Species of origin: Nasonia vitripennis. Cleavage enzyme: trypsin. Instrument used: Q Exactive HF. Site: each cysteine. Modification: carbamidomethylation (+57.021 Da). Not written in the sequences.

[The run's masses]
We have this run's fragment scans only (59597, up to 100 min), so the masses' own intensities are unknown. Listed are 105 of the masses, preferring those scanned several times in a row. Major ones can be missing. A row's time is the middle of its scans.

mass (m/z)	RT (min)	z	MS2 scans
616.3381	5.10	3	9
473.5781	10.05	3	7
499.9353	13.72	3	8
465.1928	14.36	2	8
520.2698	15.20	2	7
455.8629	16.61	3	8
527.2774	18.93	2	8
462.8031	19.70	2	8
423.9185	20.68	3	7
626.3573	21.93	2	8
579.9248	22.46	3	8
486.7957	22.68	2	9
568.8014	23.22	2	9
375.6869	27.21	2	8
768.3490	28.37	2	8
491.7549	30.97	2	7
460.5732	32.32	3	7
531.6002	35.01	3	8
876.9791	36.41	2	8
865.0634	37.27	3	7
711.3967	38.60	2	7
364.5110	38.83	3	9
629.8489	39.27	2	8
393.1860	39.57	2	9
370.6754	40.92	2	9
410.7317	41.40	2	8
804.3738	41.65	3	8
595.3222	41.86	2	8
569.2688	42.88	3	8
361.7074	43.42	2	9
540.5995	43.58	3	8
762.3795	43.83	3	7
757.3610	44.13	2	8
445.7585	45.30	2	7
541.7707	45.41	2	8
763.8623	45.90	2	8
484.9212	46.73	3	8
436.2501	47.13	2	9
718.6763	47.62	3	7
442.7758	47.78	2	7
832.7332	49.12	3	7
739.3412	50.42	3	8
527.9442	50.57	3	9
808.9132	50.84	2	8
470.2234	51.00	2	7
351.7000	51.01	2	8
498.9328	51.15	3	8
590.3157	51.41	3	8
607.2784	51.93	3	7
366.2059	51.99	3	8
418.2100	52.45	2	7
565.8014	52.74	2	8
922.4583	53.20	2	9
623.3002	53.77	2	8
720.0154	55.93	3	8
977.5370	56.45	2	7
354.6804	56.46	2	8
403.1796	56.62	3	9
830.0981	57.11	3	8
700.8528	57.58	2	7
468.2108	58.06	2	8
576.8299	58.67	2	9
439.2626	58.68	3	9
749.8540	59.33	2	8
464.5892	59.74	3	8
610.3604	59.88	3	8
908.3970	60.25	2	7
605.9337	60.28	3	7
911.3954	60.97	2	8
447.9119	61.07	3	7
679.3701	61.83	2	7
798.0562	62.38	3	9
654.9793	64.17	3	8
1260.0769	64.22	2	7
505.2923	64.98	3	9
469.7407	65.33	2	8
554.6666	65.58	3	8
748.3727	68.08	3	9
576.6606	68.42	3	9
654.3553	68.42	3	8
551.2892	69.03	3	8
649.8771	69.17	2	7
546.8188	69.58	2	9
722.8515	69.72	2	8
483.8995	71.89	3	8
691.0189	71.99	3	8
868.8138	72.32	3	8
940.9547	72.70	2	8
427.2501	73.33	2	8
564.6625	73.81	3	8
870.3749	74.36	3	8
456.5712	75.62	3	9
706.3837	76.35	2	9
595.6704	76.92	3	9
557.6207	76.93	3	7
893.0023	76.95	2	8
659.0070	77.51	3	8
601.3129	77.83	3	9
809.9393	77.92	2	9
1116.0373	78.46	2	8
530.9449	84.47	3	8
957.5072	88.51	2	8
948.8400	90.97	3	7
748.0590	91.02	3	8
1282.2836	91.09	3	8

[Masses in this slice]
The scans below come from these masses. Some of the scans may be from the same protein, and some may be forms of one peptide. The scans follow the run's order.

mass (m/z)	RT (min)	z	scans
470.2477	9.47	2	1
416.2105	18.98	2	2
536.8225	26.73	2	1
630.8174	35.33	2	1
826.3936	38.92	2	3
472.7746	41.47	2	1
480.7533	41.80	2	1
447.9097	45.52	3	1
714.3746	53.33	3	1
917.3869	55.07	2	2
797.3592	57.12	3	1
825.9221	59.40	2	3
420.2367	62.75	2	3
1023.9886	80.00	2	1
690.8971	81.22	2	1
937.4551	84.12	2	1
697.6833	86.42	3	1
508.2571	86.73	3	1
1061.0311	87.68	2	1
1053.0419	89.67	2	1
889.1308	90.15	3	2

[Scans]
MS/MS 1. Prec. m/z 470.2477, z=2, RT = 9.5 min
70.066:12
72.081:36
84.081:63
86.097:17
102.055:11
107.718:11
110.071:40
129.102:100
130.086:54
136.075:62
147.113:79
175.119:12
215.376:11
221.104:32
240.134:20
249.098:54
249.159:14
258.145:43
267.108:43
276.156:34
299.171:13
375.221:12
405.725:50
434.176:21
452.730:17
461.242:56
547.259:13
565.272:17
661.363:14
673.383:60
Identified fragments: 147.113 -> y1 +K, 276.156 -> y2 +E, 375.221 -> y3 +V, 673.383 -> y6 +GQL, 405.725 -> y7++ +H, 267.108 -> b2 +EH, 565.272 -> b5 +GQL, 129.102 -> y1-H2O, 130.086 -> y1-NH3, 258.145 -> y2-H2O, 249.098 -> b2-H2O, 434.176 -> b4-H2O, 547.259 -> b5-H2O, 102.055 -> a1, 461.242 -> p-H2O++, 299.171 -> internal GQL, 72.081 -> V immonium, 84.081 -> K-NH3 immonium, 86.097 -> L/I immonium, 110.071 -> H immonium
Proposed peptide: EHGQLVEK
Conf.: firm

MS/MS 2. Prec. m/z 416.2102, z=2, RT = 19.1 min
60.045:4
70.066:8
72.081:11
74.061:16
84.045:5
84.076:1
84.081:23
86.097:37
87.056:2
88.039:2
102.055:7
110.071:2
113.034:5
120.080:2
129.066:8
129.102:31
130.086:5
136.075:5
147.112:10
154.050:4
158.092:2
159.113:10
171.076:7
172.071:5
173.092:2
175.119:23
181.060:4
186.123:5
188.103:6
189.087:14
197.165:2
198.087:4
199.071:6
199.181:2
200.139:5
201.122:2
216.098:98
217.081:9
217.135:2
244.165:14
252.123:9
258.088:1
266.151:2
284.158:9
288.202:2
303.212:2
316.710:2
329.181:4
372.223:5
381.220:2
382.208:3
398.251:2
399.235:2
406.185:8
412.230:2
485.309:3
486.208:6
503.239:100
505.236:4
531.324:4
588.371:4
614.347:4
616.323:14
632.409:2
Identified fragments: 175.119 -> y1 +R, 406.185 -> y3 +CA, 503.239 -> y4 +P, 252.123 -> y4++, 616.323 -> y5 +I, 216.098 -> b2 +TN, 329.181 -> b3 +I, 158.092 -> y1-NH3, 486.208 -> y4-NH3, 198.087 -> b2-H2O, 199.071 -> b2-NH3, 74.061 -> a1, 188.103 -> a2, 258.088 -> internal PC, 70.066 -> P immonium, 86.097 -> L/I immonium, 87.056 -> N immonium
Proposed peptide: TNIPCAR
Conf.: firm

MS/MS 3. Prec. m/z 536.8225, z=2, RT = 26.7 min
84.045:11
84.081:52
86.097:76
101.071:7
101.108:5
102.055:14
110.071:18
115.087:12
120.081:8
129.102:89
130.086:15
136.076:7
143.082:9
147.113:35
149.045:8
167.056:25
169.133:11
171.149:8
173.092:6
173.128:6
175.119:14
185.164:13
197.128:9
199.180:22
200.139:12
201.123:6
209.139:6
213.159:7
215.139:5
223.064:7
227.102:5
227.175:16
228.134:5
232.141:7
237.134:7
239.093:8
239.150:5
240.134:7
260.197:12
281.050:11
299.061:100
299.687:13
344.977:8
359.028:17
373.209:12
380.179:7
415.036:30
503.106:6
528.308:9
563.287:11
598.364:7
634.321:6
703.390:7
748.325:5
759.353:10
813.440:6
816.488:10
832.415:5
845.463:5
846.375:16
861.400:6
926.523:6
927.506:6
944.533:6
Identified fragments: 147.113 -> y1 +K, 260.197 -> y2 +L, 703.390 -> y6, 816.488 -> y7 +L, 944.533 -> y8 +Q, 813.440 -> b7, 926.523 -> b8 +L, 129.102 -> y1-H2O, 130.086 -> y1-NH3, 927.506 -> y8-NH3, 239.150 -> b2-H2O, 240.134 -> b2-NH3, 101.108 -> a1, 528.308 -> p-NH3++, 84.045 -> Q-NH3 immonium, 84.081 -> K-NH3 immonium, 86.097 -> L/I immonium, 101.071 -> Q immonium
Proposed peptide: KQLNDTLLK
Conf.: firm

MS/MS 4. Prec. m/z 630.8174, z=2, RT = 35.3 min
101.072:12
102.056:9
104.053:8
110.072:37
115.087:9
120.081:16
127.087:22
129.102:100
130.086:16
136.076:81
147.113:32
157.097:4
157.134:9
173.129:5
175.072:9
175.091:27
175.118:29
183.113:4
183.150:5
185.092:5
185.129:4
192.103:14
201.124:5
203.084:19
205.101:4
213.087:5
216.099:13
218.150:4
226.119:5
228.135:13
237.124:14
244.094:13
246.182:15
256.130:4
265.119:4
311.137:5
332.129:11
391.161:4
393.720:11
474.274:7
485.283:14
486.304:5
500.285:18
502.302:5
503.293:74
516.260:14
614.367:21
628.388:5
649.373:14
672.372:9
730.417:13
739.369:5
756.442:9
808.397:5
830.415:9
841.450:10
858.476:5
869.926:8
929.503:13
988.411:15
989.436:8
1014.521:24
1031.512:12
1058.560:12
Identified fragments: 147.113 -> y1 +K, 218.150 -> y2 +A, 502.302 -> y5 +NGL, 730.417 -> y7 +VE, 858.476 -> y8 +Q, 929.503 -> y9 +A, 1058.560 -> y10 +E, 203.084 -> b2 +AM, 332.129 -> b3 +E, 129.102 -> y1-H2O, 130.086 -> y1-NH3, 201.124 -> y2-NH3, 841.450 -> y8-NH3, 175.091 -> a2, 101.072 -> Q immonium, 102.056 -> E immonium, 104.053 -> M immonium
Proposed peptide: AMEAQVENGLAK
Conf.: firm

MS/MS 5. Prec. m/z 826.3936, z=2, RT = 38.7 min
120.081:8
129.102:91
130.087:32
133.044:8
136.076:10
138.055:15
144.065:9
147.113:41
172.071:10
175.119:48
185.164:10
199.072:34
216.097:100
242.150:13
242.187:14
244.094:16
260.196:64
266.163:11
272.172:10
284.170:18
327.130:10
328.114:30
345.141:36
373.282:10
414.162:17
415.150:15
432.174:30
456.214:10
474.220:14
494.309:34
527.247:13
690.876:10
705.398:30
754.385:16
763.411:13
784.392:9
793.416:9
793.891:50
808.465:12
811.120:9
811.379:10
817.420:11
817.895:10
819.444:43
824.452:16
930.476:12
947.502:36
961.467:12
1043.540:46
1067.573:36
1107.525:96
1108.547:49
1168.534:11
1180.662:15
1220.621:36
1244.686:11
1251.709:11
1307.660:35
Identified fragments: 147.113 -> y1 +K, 260.196 -> y2 +L, 373.282 -> y3 +I, 705.398 -> y6 +NM[Oxidation]A, 819.444 -> y7 +N, 947.502 -> y8 +Q, 1107.525 -> y9 +C, 1220.621 -> y10 +L, 1307.660 -> y11 +S, 216.097 -> b2 +TN, 345.141 -> b3 +E, 432.174 -> b4 +S, 129.102 -> y1-H2O, 130.087 -> y1-NH3, 242.187 -> y2-H2O, 930.476 -> y8-NH3, 1043.540 -> y9-CH4SO, 199.072 -> b2-NH3, 327.130 -> b3-H2O, 328.114 -> b3-NH3, 414.162 -> b4-H2O, 415.150 -> b4-NH3, 527.247 -> b5-H2O, 244.094 -> internal NE, 133.044 -> C(cam) immonium
Proposed peptide: TNESLCQNNM[Oxidation]AILK
Conf.: firm

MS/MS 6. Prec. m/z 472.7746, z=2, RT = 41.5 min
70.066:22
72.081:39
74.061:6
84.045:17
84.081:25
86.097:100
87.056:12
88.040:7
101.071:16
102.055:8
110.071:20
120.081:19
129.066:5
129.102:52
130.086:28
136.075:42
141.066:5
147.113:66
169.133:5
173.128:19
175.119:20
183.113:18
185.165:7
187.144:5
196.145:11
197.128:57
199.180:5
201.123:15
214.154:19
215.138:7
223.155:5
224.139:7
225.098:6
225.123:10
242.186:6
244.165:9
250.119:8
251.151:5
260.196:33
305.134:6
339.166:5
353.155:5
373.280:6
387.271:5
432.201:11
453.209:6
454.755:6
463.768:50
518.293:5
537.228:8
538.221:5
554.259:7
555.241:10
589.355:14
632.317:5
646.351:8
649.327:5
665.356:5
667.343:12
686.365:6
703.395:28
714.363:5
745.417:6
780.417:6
Against scan 3, the neutral mass is about 128.10 Da lighter. Shared peaks include that scan's y1, y2 and y6.
Identified fragments: 147.113 -> y1 +K, 260.196 -> y2 +L, 373.280 -> y3 +L, 589.355 -> y5 +DT, 703.395 -> y6 +N, 129.102 -> y1-H2O, 130.086 -> y1-NH3, 242.186 -> y2-H2O, 686.365 -> y6-NH3, 224.139 -> b2-H2O, 225.123 -> b2-NH3, 339.166 -> b3-NH3, 453.209 -> b4-H2O, 554.259 -> b5-H2O, 555.241 -> b5-NH3, 667.343 -> b6-H2O, 780.417 -> b7-H2O, 101.071 -> a1, 214.154 -> a2, 463.768 -> p-H2O++, 187.144 -> internal TL-CO, 197.128 -> internal TL-H2O, 215.138 -> internal TL, 74.061 -> T immonium, 84.045 -> Q-NH3 immonium, 84.081 -> K-NH3 immonium, 86.097 -> L/I immonium, 87.056 -> N immonium, 88.040 -> D immonium
Proposed peptide: QLNDTLLK
Conf.: firm

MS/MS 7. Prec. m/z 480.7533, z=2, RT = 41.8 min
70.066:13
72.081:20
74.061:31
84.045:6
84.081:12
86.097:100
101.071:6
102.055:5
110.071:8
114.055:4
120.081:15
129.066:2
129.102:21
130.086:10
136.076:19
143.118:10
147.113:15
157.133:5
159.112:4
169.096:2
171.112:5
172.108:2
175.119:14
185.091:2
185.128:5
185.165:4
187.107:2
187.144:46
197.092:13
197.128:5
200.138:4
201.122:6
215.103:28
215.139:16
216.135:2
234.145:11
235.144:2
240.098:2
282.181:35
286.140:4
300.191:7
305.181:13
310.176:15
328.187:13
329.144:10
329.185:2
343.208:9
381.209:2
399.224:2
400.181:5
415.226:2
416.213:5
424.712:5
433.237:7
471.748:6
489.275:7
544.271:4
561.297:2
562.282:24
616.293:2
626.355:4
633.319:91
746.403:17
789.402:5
Identified fragments: 147.113 -> y1 +K, 234.145 -> y2 +S, 305.181 -> y3 +A, 433.237 -> y4 +Q, 562.282 -> y5 +E, 633.319 -> y6 +A, 746.403 -> y7 +L, 114.055 -> b1 +[Acetyl]-A, 215.103 -> b2 +T, 328.187 -> b3 +L, 399.224 -> b4 +A, 129.102 -> y1-H2O, 130.086 -> y1-NH3, 216.135 -> y2-H2O, 415.226 -> y4-H2O, 416.213 -> y4-NH3, 544.271 -> y5-H2O, 616.293 -> y6-NH3, 197.092 -> b2-H2O, 310.176 -> b3-H2O, 381.209 -> b4-H2O, 187.107 -> a2, 300.191 -> a3, 471.748 -> p-H2O++, 157.133 -> internal LA-CO, 185.128 -> internal LA, 187.144 -> internal TL-CO, 197.128 -> internal TL-H2O, 215.139 -> internal TL, 329.144 -> internal AEQ, 400.181 -> internal AEQA, 74.061 -> T immonium, 84.045 -> E-H2O immonium, 84.081 -> K-NH3 immonium, 86.097 -> L/I immonium, 101.071 -> Q immonium, 102.055 -> E immonium
Proposed peptide: [Acetyl]-ATLAEQASK
Conf.: firm

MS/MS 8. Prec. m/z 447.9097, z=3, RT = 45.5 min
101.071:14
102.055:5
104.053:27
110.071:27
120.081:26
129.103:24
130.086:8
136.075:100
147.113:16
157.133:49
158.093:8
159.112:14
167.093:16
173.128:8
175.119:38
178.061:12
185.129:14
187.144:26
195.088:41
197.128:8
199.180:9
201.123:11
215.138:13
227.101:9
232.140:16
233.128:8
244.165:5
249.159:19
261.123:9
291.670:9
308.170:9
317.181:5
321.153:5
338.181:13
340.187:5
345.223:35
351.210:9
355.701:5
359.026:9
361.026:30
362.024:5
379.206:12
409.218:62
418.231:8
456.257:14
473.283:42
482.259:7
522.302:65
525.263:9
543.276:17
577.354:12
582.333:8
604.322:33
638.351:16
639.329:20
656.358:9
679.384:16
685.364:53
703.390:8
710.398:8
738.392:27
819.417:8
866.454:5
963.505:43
Identified fragments: 175.119 -> y1 +R, 232.140 -> y2 +G, 345.223 -> y3 +L, 473.283 -> y4 +Q, 604.322 -> y5 +M, 703.390 -> y6 +V, 866.454 -> y7 +Y, 963.505 -> y8 +P, 482.259 -> y8++, 185.129 -> b2 +AL, 379.206 -> b4 +GH, 639.329 -> b6 +PY, 738.392 -> b7 +V, 158.093 -> y1-NH3, 456.257 -> y4-NH3, 157.133 -> a2, 710.398 -> a7, 167.093 -> internal GH-CO, 195.088 -> internal GH, 233.128 -> internal PY-CO, 261.123 -> internal PY, 308.170 -> internal LGH, 101.071 -> Q immonium, 104.053 -> M immonium, 110.071 -> H immonium, 136.075 -> Y immonium
Proposed peptide: ALGHPYVMQLGR
Conf.: firm

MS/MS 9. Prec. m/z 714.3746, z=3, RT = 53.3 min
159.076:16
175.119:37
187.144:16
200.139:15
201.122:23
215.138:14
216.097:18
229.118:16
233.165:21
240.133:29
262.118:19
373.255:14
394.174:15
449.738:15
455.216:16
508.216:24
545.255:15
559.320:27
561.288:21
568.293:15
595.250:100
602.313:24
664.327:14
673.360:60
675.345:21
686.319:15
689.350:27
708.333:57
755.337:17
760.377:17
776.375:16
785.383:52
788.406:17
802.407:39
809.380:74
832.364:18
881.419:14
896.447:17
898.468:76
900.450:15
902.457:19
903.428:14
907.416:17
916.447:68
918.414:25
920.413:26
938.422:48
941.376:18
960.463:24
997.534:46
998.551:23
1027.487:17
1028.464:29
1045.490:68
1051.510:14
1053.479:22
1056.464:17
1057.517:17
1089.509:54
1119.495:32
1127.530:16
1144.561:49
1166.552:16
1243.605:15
Identified fragments: 175.119 -> y1 +R, 373.255 -> y3 +VV, 559.320 -> y5 +GE, 673.360 -> y6 +N, 802.407 -> y7 +E, 916.447 -> y8 +N, 1045.490 -> y9 +E, 1144.561 -> y10 +V, 686.319 -> b6, 785.383 -> b7 +V, 898.468 -> b8 +L, 449.738 -> b8++, 997.534 -> b9 +V, 1027.487 -> y9-H2O, 1028.464 -> y9-NH3, 1127.530 -> y10-NH3, 455.216 -> internal PEEV, 568.293 -> internal PEEVL
Proposed peptide: MAKPEEVLVVENENGEVVR
Conf.: good
Probably co-isolated: ASVSQKTEEELETLSNCSK, charge 3, m/z 714.01; its peaks: 159.076 -> b2, 394.174 -> y3, 508.216 -> y4, 595.250 -> y5, 708.333 -> y6, 809.380 -> y7, 938.422 -> y8, 960.463 -> b9, 1051.510 -> y9, 1089.509 -> b10

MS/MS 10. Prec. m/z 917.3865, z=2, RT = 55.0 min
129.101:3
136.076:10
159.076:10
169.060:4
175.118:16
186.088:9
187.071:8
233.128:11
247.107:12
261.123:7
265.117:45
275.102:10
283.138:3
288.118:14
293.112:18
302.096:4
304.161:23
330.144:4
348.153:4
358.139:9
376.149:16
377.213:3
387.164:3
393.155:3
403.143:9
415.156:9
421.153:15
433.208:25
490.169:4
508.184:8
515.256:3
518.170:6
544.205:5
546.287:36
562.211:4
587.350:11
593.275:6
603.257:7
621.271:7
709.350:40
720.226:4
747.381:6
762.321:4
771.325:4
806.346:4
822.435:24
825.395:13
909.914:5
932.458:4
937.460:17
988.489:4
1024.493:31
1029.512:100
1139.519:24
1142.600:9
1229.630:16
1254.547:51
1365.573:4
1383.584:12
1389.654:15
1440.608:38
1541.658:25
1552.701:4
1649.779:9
Identified fragments: 175.118 -> y1 +R, 304.161 -> y2 +E, 546.287 -> y4 +LE, 709.350 -> y5 +Y, 822.435 -> y6 +L, 937.460 -> y7 +D, 1024.493 -> y8 +S, 1139.519 -> y9 +D, 1254.547 -> y10 +D, 1383.584 -> y11 +E, 1440.608 -> y12 +G, 1541.658 -> y13 +T, 771.325 -> y13++, 293.112 -> b2 +EY, 1365.573 -> y11-H2O, 762.321 -> y13-H2O++, 275.102 -> b2-H2O, 376.149 -> b3-H2O, 562.211 -> b5-H2O, 265.117 -> a2, 159.076 -> internal TG, 169.060 -> internal GE-H2O, 187.071 -> internal GE, 288.118 -> internal TGE, 302.096 -> internal GED, 403.143 -> internal TGED, 136.076 -> Y immonium
Proposed peptide: EYTGEDDSDLYLEER
Conf.: firm
Probably co-isolated: GQPYCSLPNACPLTTR, charge 2, m/z 917.93; its peaks: 186.088 -> b2, 283.138 -> b3, 377.213 -> y3, 587.350 -> y5, 747.381 -> y6, 806.346 -> b7, 932.458 -> y8, 1029.512 -> y9, 1142.600 -> y10, 1229.630 -> y11, 1389.654 -> y12, 1649.779 -> y14

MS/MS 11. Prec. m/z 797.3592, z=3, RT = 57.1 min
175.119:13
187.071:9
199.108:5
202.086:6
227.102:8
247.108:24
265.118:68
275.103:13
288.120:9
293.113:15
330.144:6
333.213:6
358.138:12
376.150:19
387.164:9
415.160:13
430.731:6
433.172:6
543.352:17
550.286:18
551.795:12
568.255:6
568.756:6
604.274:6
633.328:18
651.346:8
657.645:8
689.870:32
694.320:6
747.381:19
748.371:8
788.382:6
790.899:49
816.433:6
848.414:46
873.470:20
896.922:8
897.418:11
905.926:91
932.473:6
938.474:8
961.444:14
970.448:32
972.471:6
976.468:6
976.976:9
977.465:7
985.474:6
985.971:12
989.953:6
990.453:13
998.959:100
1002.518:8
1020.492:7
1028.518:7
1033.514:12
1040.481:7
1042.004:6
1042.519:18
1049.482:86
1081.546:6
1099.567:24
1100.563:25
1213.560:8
Against scan 10, this peptide measures about 556.30 Da heavier. Shared peaks include scan 10's b2 and y1. Shifted by that mass, divided by the ion's charge: that scan's y13++ to 1049.482 (y18++ here).
Identified fragments: 175.119 -> y1 +R, 430.731 -> y7++, 551.795 -> y9++ +LE, 633.328 -> y10++ +Y, 689.870 -> y11++ +L, 747.381 -> y12++ +D, 790.899 -> y13++ +S, 848.414 -> y14++ +D, 905.926 -> y15++ +D, 970.448 -> y16++ +E, 998.959 -> y17++ +G, 1049.482 -> y18++ +T, 293.113 -> b2 +EY, 972.471 -> y8-NH3, 896.922 -> y15-H2O++, 897.418 -> y15-NH3++, 961.444 -> y16-H2O++, 989.953 -> y17-H2O++, 990.453 -> y17-NH3++, 1040.481 -> y18-H2O++, 275.103 -> b2-H2O, 376.150 -> b3-H2O, 433.172 -> b4-H2O, 265.118 -> a2, 187.071 -> internal GE, 288.120 -> internal TGE
Proposed peptide: EYTGEDDSDLYLEERESALR
Conf.: firm

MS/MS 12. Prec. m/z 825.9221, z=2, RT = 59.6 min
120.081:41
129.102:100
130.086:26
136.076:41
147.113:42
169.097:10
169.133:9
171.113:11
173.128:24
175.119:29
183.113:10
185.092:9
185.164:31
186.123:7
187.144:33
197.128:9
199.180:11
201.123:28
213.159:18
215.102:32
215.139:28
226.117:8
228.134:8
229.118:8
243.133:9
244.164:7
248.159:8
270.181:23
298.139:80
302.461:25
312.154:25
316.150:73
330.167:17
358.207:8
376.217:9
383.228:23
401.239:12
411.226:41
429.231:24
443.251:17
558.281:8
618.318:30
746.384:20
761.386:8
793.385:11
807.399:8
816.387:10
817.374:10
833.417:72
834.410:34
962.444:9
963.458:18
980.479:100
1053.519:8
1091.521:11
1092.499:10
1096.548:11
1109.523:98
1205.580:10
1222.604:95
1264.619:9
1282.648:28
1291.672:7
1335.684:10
Identified fragments: 147.113 -> y1 +K, 248.159 -> y2 +T, 376.217 -> y3 +Q, 618.318 -> y5 +NQ, 746.384 -> y6 +Q, 833.417 -> y7 +S, 980.479 -> y8 +F, 1109.523 -> y9 +E, 1222.604 -> y10 +L, 1335.684 -> y11 +I, 215.102 -> b2 +VD, 316.150 -> b3 +T, 429.231 -> b4 +I, 129.102 -> y1-H2O, 130.086 -> y1-NH3, 358.207 -> y3-H2O, 816.387 -> y7-NH3, 963.458 -> y8-NH3, 1091.521 -> y9-H2O, 1092.499 -> y9-NH3, 1205.580 -> y10-NH3, 298.139 -> b3-H2O, 411.226 -> b4-H2O, 401.239 -> a4, 187.144 -> internal TI-CO, 197.128 -> internal TI-H2O, 215.139 -> internal TI, 243.133 -> internal LE, 312.154 -> internal DTI-H2O, 330.167 -> internal DTI, 443.251 -> internal DTIL, 120.081 -> F immonium
Proposed peptide: VDTILEFSQNQQTK
Conf.: firm

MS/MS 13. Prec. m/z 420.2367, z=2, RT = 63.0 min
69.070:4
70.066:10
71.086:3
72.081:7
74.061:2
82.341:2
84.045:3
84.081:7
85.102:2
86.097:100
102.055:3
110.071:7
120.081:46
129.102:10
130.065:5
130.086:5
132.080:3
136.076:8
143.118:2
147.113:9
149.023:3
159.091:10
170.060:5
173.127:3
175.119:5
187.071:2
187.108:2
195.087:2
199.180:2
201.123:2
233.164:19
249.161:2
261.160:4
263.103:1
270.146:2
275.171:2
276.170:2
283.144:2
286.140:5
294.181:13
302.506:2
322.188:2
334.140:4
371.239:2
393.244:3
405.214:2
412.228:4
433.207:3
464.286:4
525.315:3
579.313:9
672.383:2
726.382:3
Identified fragments: 147.113 -> y1 +K, 294.181 -> y2 +F, 464.286 -> y4 +AV, 579.313 -> y5 +D, 726.382 -> y6 +F, 261.160 -> b2 +IF, 129.102 -> y1-H2O, 130.086 -> y1-NH3, 276.170 -> y2-H2O, 233.164 -> a2, 187.071 -> internal DA, 263.103 -> internal FD, 286.140 -> internal DAV, 334.140 -> internal FDA, 433.207 -> internal FDAV, 72.081 -> V immonium, 84.081 -> K-NH3 immonium, 86.097 -> L/I immonium, 120.081 -> F immonium
Proposed peptide: IFDAVFK
Conf.: firm

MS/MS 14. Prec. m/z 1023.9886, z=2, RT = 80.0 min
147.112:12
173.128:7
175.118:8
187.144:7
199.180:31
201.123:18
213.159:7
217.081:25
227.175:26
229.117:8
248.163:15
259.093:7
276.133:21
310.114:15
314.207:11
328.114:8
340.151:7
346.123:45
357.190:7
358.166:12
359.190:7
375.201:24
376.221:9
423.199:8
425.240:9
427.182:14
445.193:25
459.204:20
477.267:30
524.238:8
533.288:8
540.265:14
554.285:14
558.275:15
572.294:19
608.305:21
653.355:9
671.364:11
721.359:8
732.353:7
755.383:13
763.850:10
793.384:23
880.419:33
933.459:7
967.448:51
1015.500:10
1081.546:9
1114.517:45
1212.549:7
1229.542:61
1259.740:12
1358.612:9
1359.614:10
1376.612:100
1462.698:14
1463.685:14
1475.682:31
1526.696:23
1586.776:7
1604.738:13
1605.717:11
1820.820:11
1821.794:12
Identified fragments: 147.112 -> y1 +K, 248.163 -> y2 +T, 376.221 -> y3 +Q, 477.267 -> y4 +T, 608.305 -> y5 +M, 793.384 -> y7 +GQ, 880.419 -> y8 +S, 967.448 -> y9 +S, 1114.517 -> y10 +F, 1229.542 -> y11 +D, 1376.612 -> y12 +F, 1475.682 -> y13 +V, 1604.738 -> y14 +E, 1820.820 -> y16 +SE, 227.175 -> b2 +LL, 314.207 -> b3 +S, 572.294 -> b5 +EE, 671.364 -> b6 +V, 933.459 -> b8 +FD, 359.190 -> y3-NH3, 1358.612 -> y12-H2O, 425.240 -> b4-H2O, 554.285 -> b5-H2O, 653.355 -> b6-H2O, 199.180 -> a2, 173.128 -> internal LS-CO, 201.123 -> internal LS, 217.081 -> internal SE, 229.117 -> internal EV, 259.093 -> internal EE, 328.114 -> internal SEE-H2O, 346.123 -> internal SEE, 445.193 -> internal SEEV, 1359.614 -> y12-H2O iso1
Proposed peptide: LLSEEVFDFSSGQMTQTK
Conf.: firm

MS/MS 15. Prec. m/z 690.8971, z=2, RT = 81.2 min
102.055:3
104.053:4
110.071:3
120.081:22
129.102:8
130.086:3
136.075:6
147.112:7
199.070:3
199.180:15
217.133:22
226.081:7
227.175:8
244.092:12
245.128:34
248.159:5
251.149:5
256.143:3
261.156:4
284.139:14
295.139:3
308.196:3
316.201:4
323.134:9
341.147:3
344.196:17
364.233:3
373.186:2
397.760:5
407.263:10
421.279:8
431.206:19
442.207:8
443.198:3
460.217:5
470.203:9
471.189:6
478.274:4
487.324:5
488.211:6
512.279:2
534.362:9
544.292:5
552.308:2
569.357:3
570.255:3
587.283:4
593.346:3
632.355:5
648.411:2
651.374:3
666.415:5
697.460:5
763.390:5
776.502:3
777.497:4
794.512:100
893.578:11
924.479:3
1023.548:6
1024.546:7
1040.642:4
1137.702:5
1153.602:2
Identified fragments: 147.112 -> y1 +K, 261.156 -> y2 +N, 487.324 -> y4 +LI, 697.460 -> y6 +PI, 794.512 -> y7 +P, 397.760 -> y7++, 893.578 -> y8 +V, 1040.642 -> y9 +F, 1137.702 -> y10 +P, 569.357 -> y10++, 244.092 -> b2 +EN, 341.147 -> b3 +P, 488.211 -> b4 +F, 587.283 -> b5 +V, 129.102 -> y1-H2O, 130.086 -> y1-NH3, 777.497 -> y7-NH3, 226.081 -> b2-H2O, 323.134 -> b3-H2O, 470.203 -> b4-H2O, 471.189 -> b4-NH3, 570.255 -> b5-NH3, 102.055 -> a1, 460.217 -> a4, 199.180 -> internal IL-CO, 217.133 -> internal PF-CO, 227.175 -> internal IL, 245.128 -> internal PF, 308.196 -> internal PPI, 344.196 -> internal PFV, 407.263 -> internal VPPI, 421.279 -> internal PPIL, 534.362 -> internal PPILI, 648.411 -> internal PPILIN, 120.081 -> F immonium
Proposed peptide: ENPFVPPILINK
Conf.: firm

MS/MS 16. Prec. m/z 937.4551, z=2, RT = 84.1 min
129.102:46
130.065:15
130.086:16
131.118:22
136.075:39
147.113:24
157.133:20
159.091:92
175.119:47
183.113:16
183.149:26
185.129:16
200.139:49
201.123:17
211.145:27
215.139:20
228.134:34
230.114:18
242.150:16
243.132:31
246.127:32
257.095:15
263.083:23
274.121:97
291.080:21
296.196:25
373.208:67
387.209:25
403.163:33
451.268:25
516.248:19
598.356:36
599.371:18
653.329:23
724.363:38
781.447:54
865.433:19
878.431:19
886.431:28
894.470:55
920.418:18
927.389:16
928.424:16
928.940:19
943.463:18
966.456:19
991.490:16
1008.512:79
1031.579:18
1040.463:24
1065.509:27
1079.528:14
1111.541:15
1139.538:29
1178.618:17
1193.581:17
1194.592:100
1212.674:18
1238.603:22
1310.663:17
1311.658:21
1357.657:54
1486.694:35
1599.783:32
Identified fragments: 175.119 -> y1 +R, 451.268 -> y3 +LY, 653.329 -> y5 +SD, 724.363 -> y6 +A, 894.470 -> y8 +GL, 1008.512 -> y9 +N, 1194.592 -> y10 +W, 1357.657 -> y11 +Y, 1486.694 -> y12 +E, 1599.783 -> y13 +L, 274.121 -> b2 +IC, 387.209 -> b3 +L, 516.248 -> b4 +E, 991.490 -> y9-NH3, 246.127 -> a2, 157.133 -> internal LA-CO, 185.129 -> internal LA, 215.139 -> internal LE-CO, 242.150 -> internal GLA, 243.132 -> internal LE, 403.163 -> internal CLE, 136.075 -> Y immonium, 159.091 -> W immonium
Proposed peptide: ICLEYWNGLASDLYR picked at isotope +1
Conf.: firm

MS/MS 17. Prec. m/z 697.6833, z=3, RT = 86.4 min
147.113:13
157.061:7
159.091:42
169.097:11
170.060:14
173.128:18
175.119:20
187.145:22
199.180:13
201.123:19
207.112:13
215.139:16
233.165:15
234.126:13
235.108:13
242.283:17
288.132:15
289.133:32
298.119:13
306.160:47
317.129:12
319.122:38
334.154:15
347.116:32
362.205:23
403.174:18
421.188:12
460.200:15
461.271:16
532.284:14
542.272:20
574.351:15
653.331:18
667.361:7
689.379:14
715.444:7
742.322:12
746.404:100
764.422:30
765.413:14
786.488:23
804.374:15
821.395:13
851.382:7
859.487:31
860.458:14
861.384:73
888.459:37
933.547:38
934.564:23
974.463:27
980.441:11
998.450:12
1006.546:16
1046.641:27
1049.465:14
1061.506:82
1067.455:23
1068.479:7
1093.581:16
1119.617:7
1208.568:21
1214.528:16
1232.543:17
Identified fragments: 147.113 -> y1 +K, 362.205 -> y4 +GAS, 461.271 -> y5 +V, 574.351 -> y6 +I, 689.379 -> y7 +D, 746.404 -> y8 +G, 859.487 -> y9 +I, 1006.546 -> y10 +F, 1093.581 -> y11 +S, 888.459 -> y16++, 998.450 -> b7, 1232.543 -> b9 +SF, 298.119 -> b2-H2O, 851.382 -> b6-H2O, 980.441 -> b7-H2O, 1067.455 -> b8-H2O, 1214.528 -> b9-H2O, 288.132 -> a2, 159.091 -> W immonium
Proposed peptide: EWPRNWESFIGDIVGASK
Conf.: firm

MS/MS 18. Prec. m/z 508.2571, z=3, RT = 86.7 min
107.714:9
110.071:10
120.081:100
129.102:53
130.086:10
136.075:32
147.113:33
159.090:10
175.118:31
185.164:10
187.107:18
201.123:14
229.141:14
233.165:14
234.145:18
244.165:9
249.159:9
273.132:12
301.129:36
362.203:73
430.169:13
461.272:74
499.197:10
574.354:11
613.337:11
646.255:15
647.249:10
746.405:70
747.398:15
Relative to scan 17, the neutral mass is about 568.28 Da lighter. The peaks in common include scan 17's y1, y4, y5, y6 and y8. Shifted by that mass: scan 17's b7 to 430.169 (b3 here).
Identified fragments: 147.113 -> y1 +K, 234.145 -> y2 +S, 362.203 -> y4 +GA, 461.272 -> y5 +V, 574.354 -> y6 +I, 746.405 -> y8 +GD, 301.129 -> b2 +NW, 430.169 -> b3 +E, 129.102 -> y1-H2O, 130.086 -> y1-NH3, 499.197 -> b4-H2O, 646.255 -> b5-H2O, 647.249 -> b5-NH3, 273.132 -> a2, 120.081 -> F immonium, 159.090 -> W immonium
Proposed peptide: NWESFIGDIVGASK
Conf.: firm

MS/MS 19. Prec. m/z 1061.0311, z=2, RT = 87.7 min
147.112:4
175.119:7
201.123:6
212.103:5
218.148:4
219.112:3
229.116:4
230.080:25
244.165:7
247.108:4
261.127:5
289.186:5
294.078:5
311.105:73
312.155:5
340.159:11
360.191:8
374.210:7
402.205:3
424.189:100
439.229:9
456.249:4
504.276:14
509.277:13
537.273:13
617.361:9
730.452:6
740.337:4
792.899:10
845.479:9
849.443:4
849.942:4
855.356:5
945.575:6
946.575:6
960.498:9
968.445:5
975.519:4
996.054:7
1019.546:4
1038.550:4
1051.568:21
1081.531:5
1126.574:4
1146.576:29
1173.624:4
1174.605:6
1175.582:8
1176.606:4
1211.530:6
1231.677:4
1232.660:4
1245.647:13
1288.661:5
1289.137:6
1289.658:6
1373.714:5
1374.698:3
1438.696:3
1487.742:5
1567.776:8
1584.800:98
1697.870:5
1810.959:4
Identified fragments: 147.112 -> y1 +K, 218.148 -> y2 +A, 289.186 -> y3 +A, 504.276 -> y5 +SQ, 617.361 -> y6 +I, 730.452 -> y7 +I, 845.479 -> y8 +D, 960.498 -> y9 +D, 1146.576 -> y10 +W, 1245.647 -> y11 +V, 1373.714 -> y12 +Q, 1487.742 -> y13 +N, 1584.800 -> y14 +P, 792.899 -> y14++, 1697.870 -> y15 +L, 849.443 -> y15++, 1810.959 -> y16 +L, 311.105 -> b2 +YM[Oxidation], 424.189 -> b3 +L, 537.273 -> b4 +L, 201.123 -> y2-NH3, 1567.776 -> y14-NH3, 247.108 -> b2-CH4SO, 360.191 -> b3-CH4SO, 509.277 -> a4, 212.103 -> internal PN, 229.116 -> internal DI, 261.127 -> internal M[Oxidation]L, 340.159 -> internal PNQ, 374.210 -> internal M[Oxidation]LL, 439.229 -> internal PNQV, 740.337 -> internal PNQVWD, 849.942 -> y15++ iso1
Proposed peptide: YM[Oxidation]LLPNQVWDDIISQAAK
Conf.: good

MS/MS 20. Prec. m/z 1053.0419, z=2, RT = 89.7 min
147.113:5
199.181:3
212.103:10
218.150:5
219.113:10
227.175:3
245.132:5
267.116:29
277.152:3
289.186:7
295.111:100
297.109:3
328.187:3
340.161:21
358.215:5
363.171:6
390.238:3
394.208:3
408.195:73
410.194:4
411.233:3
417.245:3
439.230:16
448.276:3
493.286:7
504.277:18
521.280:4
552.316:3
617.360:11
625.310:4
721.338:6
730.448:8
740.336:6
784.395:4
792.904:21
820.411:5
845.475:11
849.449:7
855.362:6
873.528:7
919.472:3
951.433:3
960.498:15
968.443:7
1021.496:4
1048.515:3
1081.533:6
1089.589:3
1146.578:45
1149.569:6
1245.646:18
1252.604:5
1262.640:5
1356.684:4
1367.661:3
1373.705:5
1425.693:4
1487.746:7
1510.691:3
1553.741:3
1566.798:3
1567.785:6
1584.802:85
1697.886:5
Compared with scan 19, the neutral mass is about 15.98 Da lighter. Shared peaks include that scan's y10, y11, y12, y13, y14, y14++, y15 and y15++.
Identified fragments: 147.113 -> y1 +K, 218.150 -> y2 +A, 289.186 -> y3 +A, 417.245 -> y4 +Q, 504.277 -> y5 +S, 617.360 -> y6 +I, 730.448 -> y7 +I, 845.475 -> y8 +D, 960.498 -> y9 +D, 1146.578 -> y10 +W, 1245.646 -> y11 +V, 1373.705 -> y12 +Q, 1487.746 -> y13 +N, 1584.802 -> y14 +P, 792.904 -> y14++, 1697.886 -> y15 +L, 849.449 -> y15++, 295.111 -> b2 +YM, 408.195 -> b3 +L, 521.280 -> b4 +L, 1356.684 -> y12-NH3, 1566.798 -> y14-H2O, 1567.785 -> y14-NH3, 784.395 -> y14-NH3++, 267.116 -> a2, 493.286 -> a4, 199.181 -> internal LL-CO, 212.103 -> internal PN, 227.175 -> internal LL, 245.132 -> internal ML, 340.161 -> internal PNQ, 358.215 -> internal MLL, 439.230 -> internal PNQV, 625.310 -> internal PNQVW, 740.336 -> internal PNQVWD
Proposed peptide: YMLLPNQVWDDIISQAAK
Conf.: firm

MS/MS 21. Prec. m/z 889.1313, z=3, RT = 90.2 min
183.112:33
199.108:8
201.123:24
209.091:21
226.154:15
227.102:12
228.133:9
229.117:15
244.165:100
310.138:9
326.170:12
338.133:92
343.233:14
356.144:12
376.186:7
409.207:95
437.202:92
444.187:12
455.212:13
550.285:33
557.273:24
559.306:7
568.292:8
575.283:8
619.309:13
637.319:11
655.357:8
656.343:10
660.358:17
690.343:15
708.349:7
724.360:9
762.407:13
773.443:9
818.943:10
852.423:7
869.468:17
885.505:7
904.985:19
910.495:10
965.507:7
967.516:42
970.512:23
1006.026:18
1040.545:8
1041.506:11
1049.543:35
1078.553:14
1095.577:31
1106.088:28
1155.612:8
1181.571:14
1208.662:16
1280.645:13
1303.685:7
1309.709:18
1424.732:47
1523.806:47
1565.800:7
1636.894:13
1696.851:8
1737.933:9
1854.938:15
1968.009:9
Identified fragments: 244.165 -> y2 +PK, 343.233 -> y3 +V, 559.306 -> y5 +SE, 660.358 -> y6 +T, 773.443 -> y7 +I, 910.495 -> y8 +H, 967.516 -> y9 +G, 1095.577 -> y10 +Q, 1208.662 -> y11 +L, 1309.709 -> y12 +T, 655.357 -> y12++, 1424.732 -> y13 +D, 1523.806 -> y14 +V, 762.407 -> y14++, 1636.894 -> y15 +I, 818.943 -> y15++, 1737.933 -> y16 +T, 869.468 -> y16++, 904.985 -> y17++ +A, 970.512 -> y18++ +M, 1006.026 -> y19++ +A, 1049.543 -> y20++ +S, 1106.088 -> y21++ +L, 1155.612 -> y22++ +V, 227.102 -> b2 +EP, 356.144 -> b3 +E, 455.212 -> b4 +V, 568.292 -> b5 +L, 226.154 -> y2-H2O, 1078.553 -> y10-NH3, 1040.545 -> y20-H2O++, 209.091 -> b2-H2O, 338.133 -> b3-H2O, 437.202 -> b4-H2O, 550.285 -> b5-H2O, 637.319 -> b6-H2O, 708.349 -> b7-H2O, 199.108 -> a2, 183.112 -> internal LS-H2O, 201.123 -> internal LS, 229.117 -> internal EV, 326.170 -> internal PEV
Proposed peptide: EPEVLSAMATIVDTLQGHITSEVPK
Conf.: firm

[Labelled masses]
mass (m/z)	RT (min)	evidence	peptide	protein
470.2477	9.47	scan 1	EHGQLVEK	Exportin-1 (A0A7M7HDB8)
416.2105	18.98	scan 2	TNIPCAR	Exportin-1 (A0A7M7HDB8)
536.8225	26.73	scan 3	KQLNDTLLK	Exportin-1 (A0A7M7HDB8)
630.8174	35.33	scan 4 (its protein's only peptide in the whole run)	AMEAQVENGLAK	NADP-dependent oxidoreductase domain-containing protein (A0A7M7H6U7) (rests on one peptide)
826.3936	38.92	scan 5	TNESLCQNNM[Oxidation]AILK	Exportin-1 (A0A7M7HDB8)
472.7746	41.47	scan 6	QLNDTLLK	Exportin-1 (A0A7M7HDB8)
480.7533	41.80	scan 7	[Acetyl]-ATLAEQASK	Exportin-1 (A0A7M7HDB8)
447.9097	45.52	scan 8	ALGHPYVMQLGR	Exportin-1 (A0A7M7HDB8)
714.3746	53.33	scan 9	MAKPEEVLVVENENGEVVR	Exportin-1 (A0A7M7HDB8)
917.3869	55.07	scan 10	EYTGEDDSDLYLEER	Exportin-1 (A0A7M7HDB8)
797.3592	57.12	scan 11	EYTGEDDSDLYLEERESALR	Exportin-1 (A0A7M7HDB8)
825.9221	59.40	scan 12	VDTILEFSQNQQTK	Exportin-1 (A0A7M7HDB8)
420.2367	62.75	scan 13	IFDAVFK	Exportin-1 (A0A7M7HDB8)
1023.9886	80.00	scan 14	LLSEEVFDFSSGQMTQTK	Exportin-1 (A0A7M7HDB8)
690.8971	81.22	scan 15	ENPFVPPILINK	Exportin-1 (A0A7M7HDB8)
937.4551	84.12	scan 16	ICLEYWNGLASDLYR picked at isotope +1	Exportin-1 (A0A7M7HDB8)
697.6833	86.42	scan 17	EWPRNWESFIGDIVGASK	Exportin-1 (A0A7M7HDB8)
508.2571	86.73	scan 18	NWESFIGDIVGASK	Exportin-1 (A0A7M7HDB8)
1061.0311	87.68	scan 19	YM[Oxidation]LLPNQVWDDIISQAAK	Exportin-1 (A0A7M7HDB8)
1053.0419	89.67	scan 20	YMLLPNQVWDDIISQAAK	Exportin-1 (A0A7M7HDB8)
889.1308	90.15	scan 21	EPEVLSAMATIVDTLQGHITSEVPK	Exportin-1 (A0A7M7HDB8)

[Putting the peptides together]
- Scans 1, 2, 3, 5, 6, 7, 8, 9, 10, 11, 12, 13, 14, 15, 16, 17, 18, 19, 20 and 21: 19 peptides of Exportin-1 (100113768, A0A7M7HDB8). These scans cover residues 2-10, 58-71, 136-185, 327-343, 362-388, 414-432, 647-664, 691-702, 781-819 and 1013-1032 of its 1060 residues.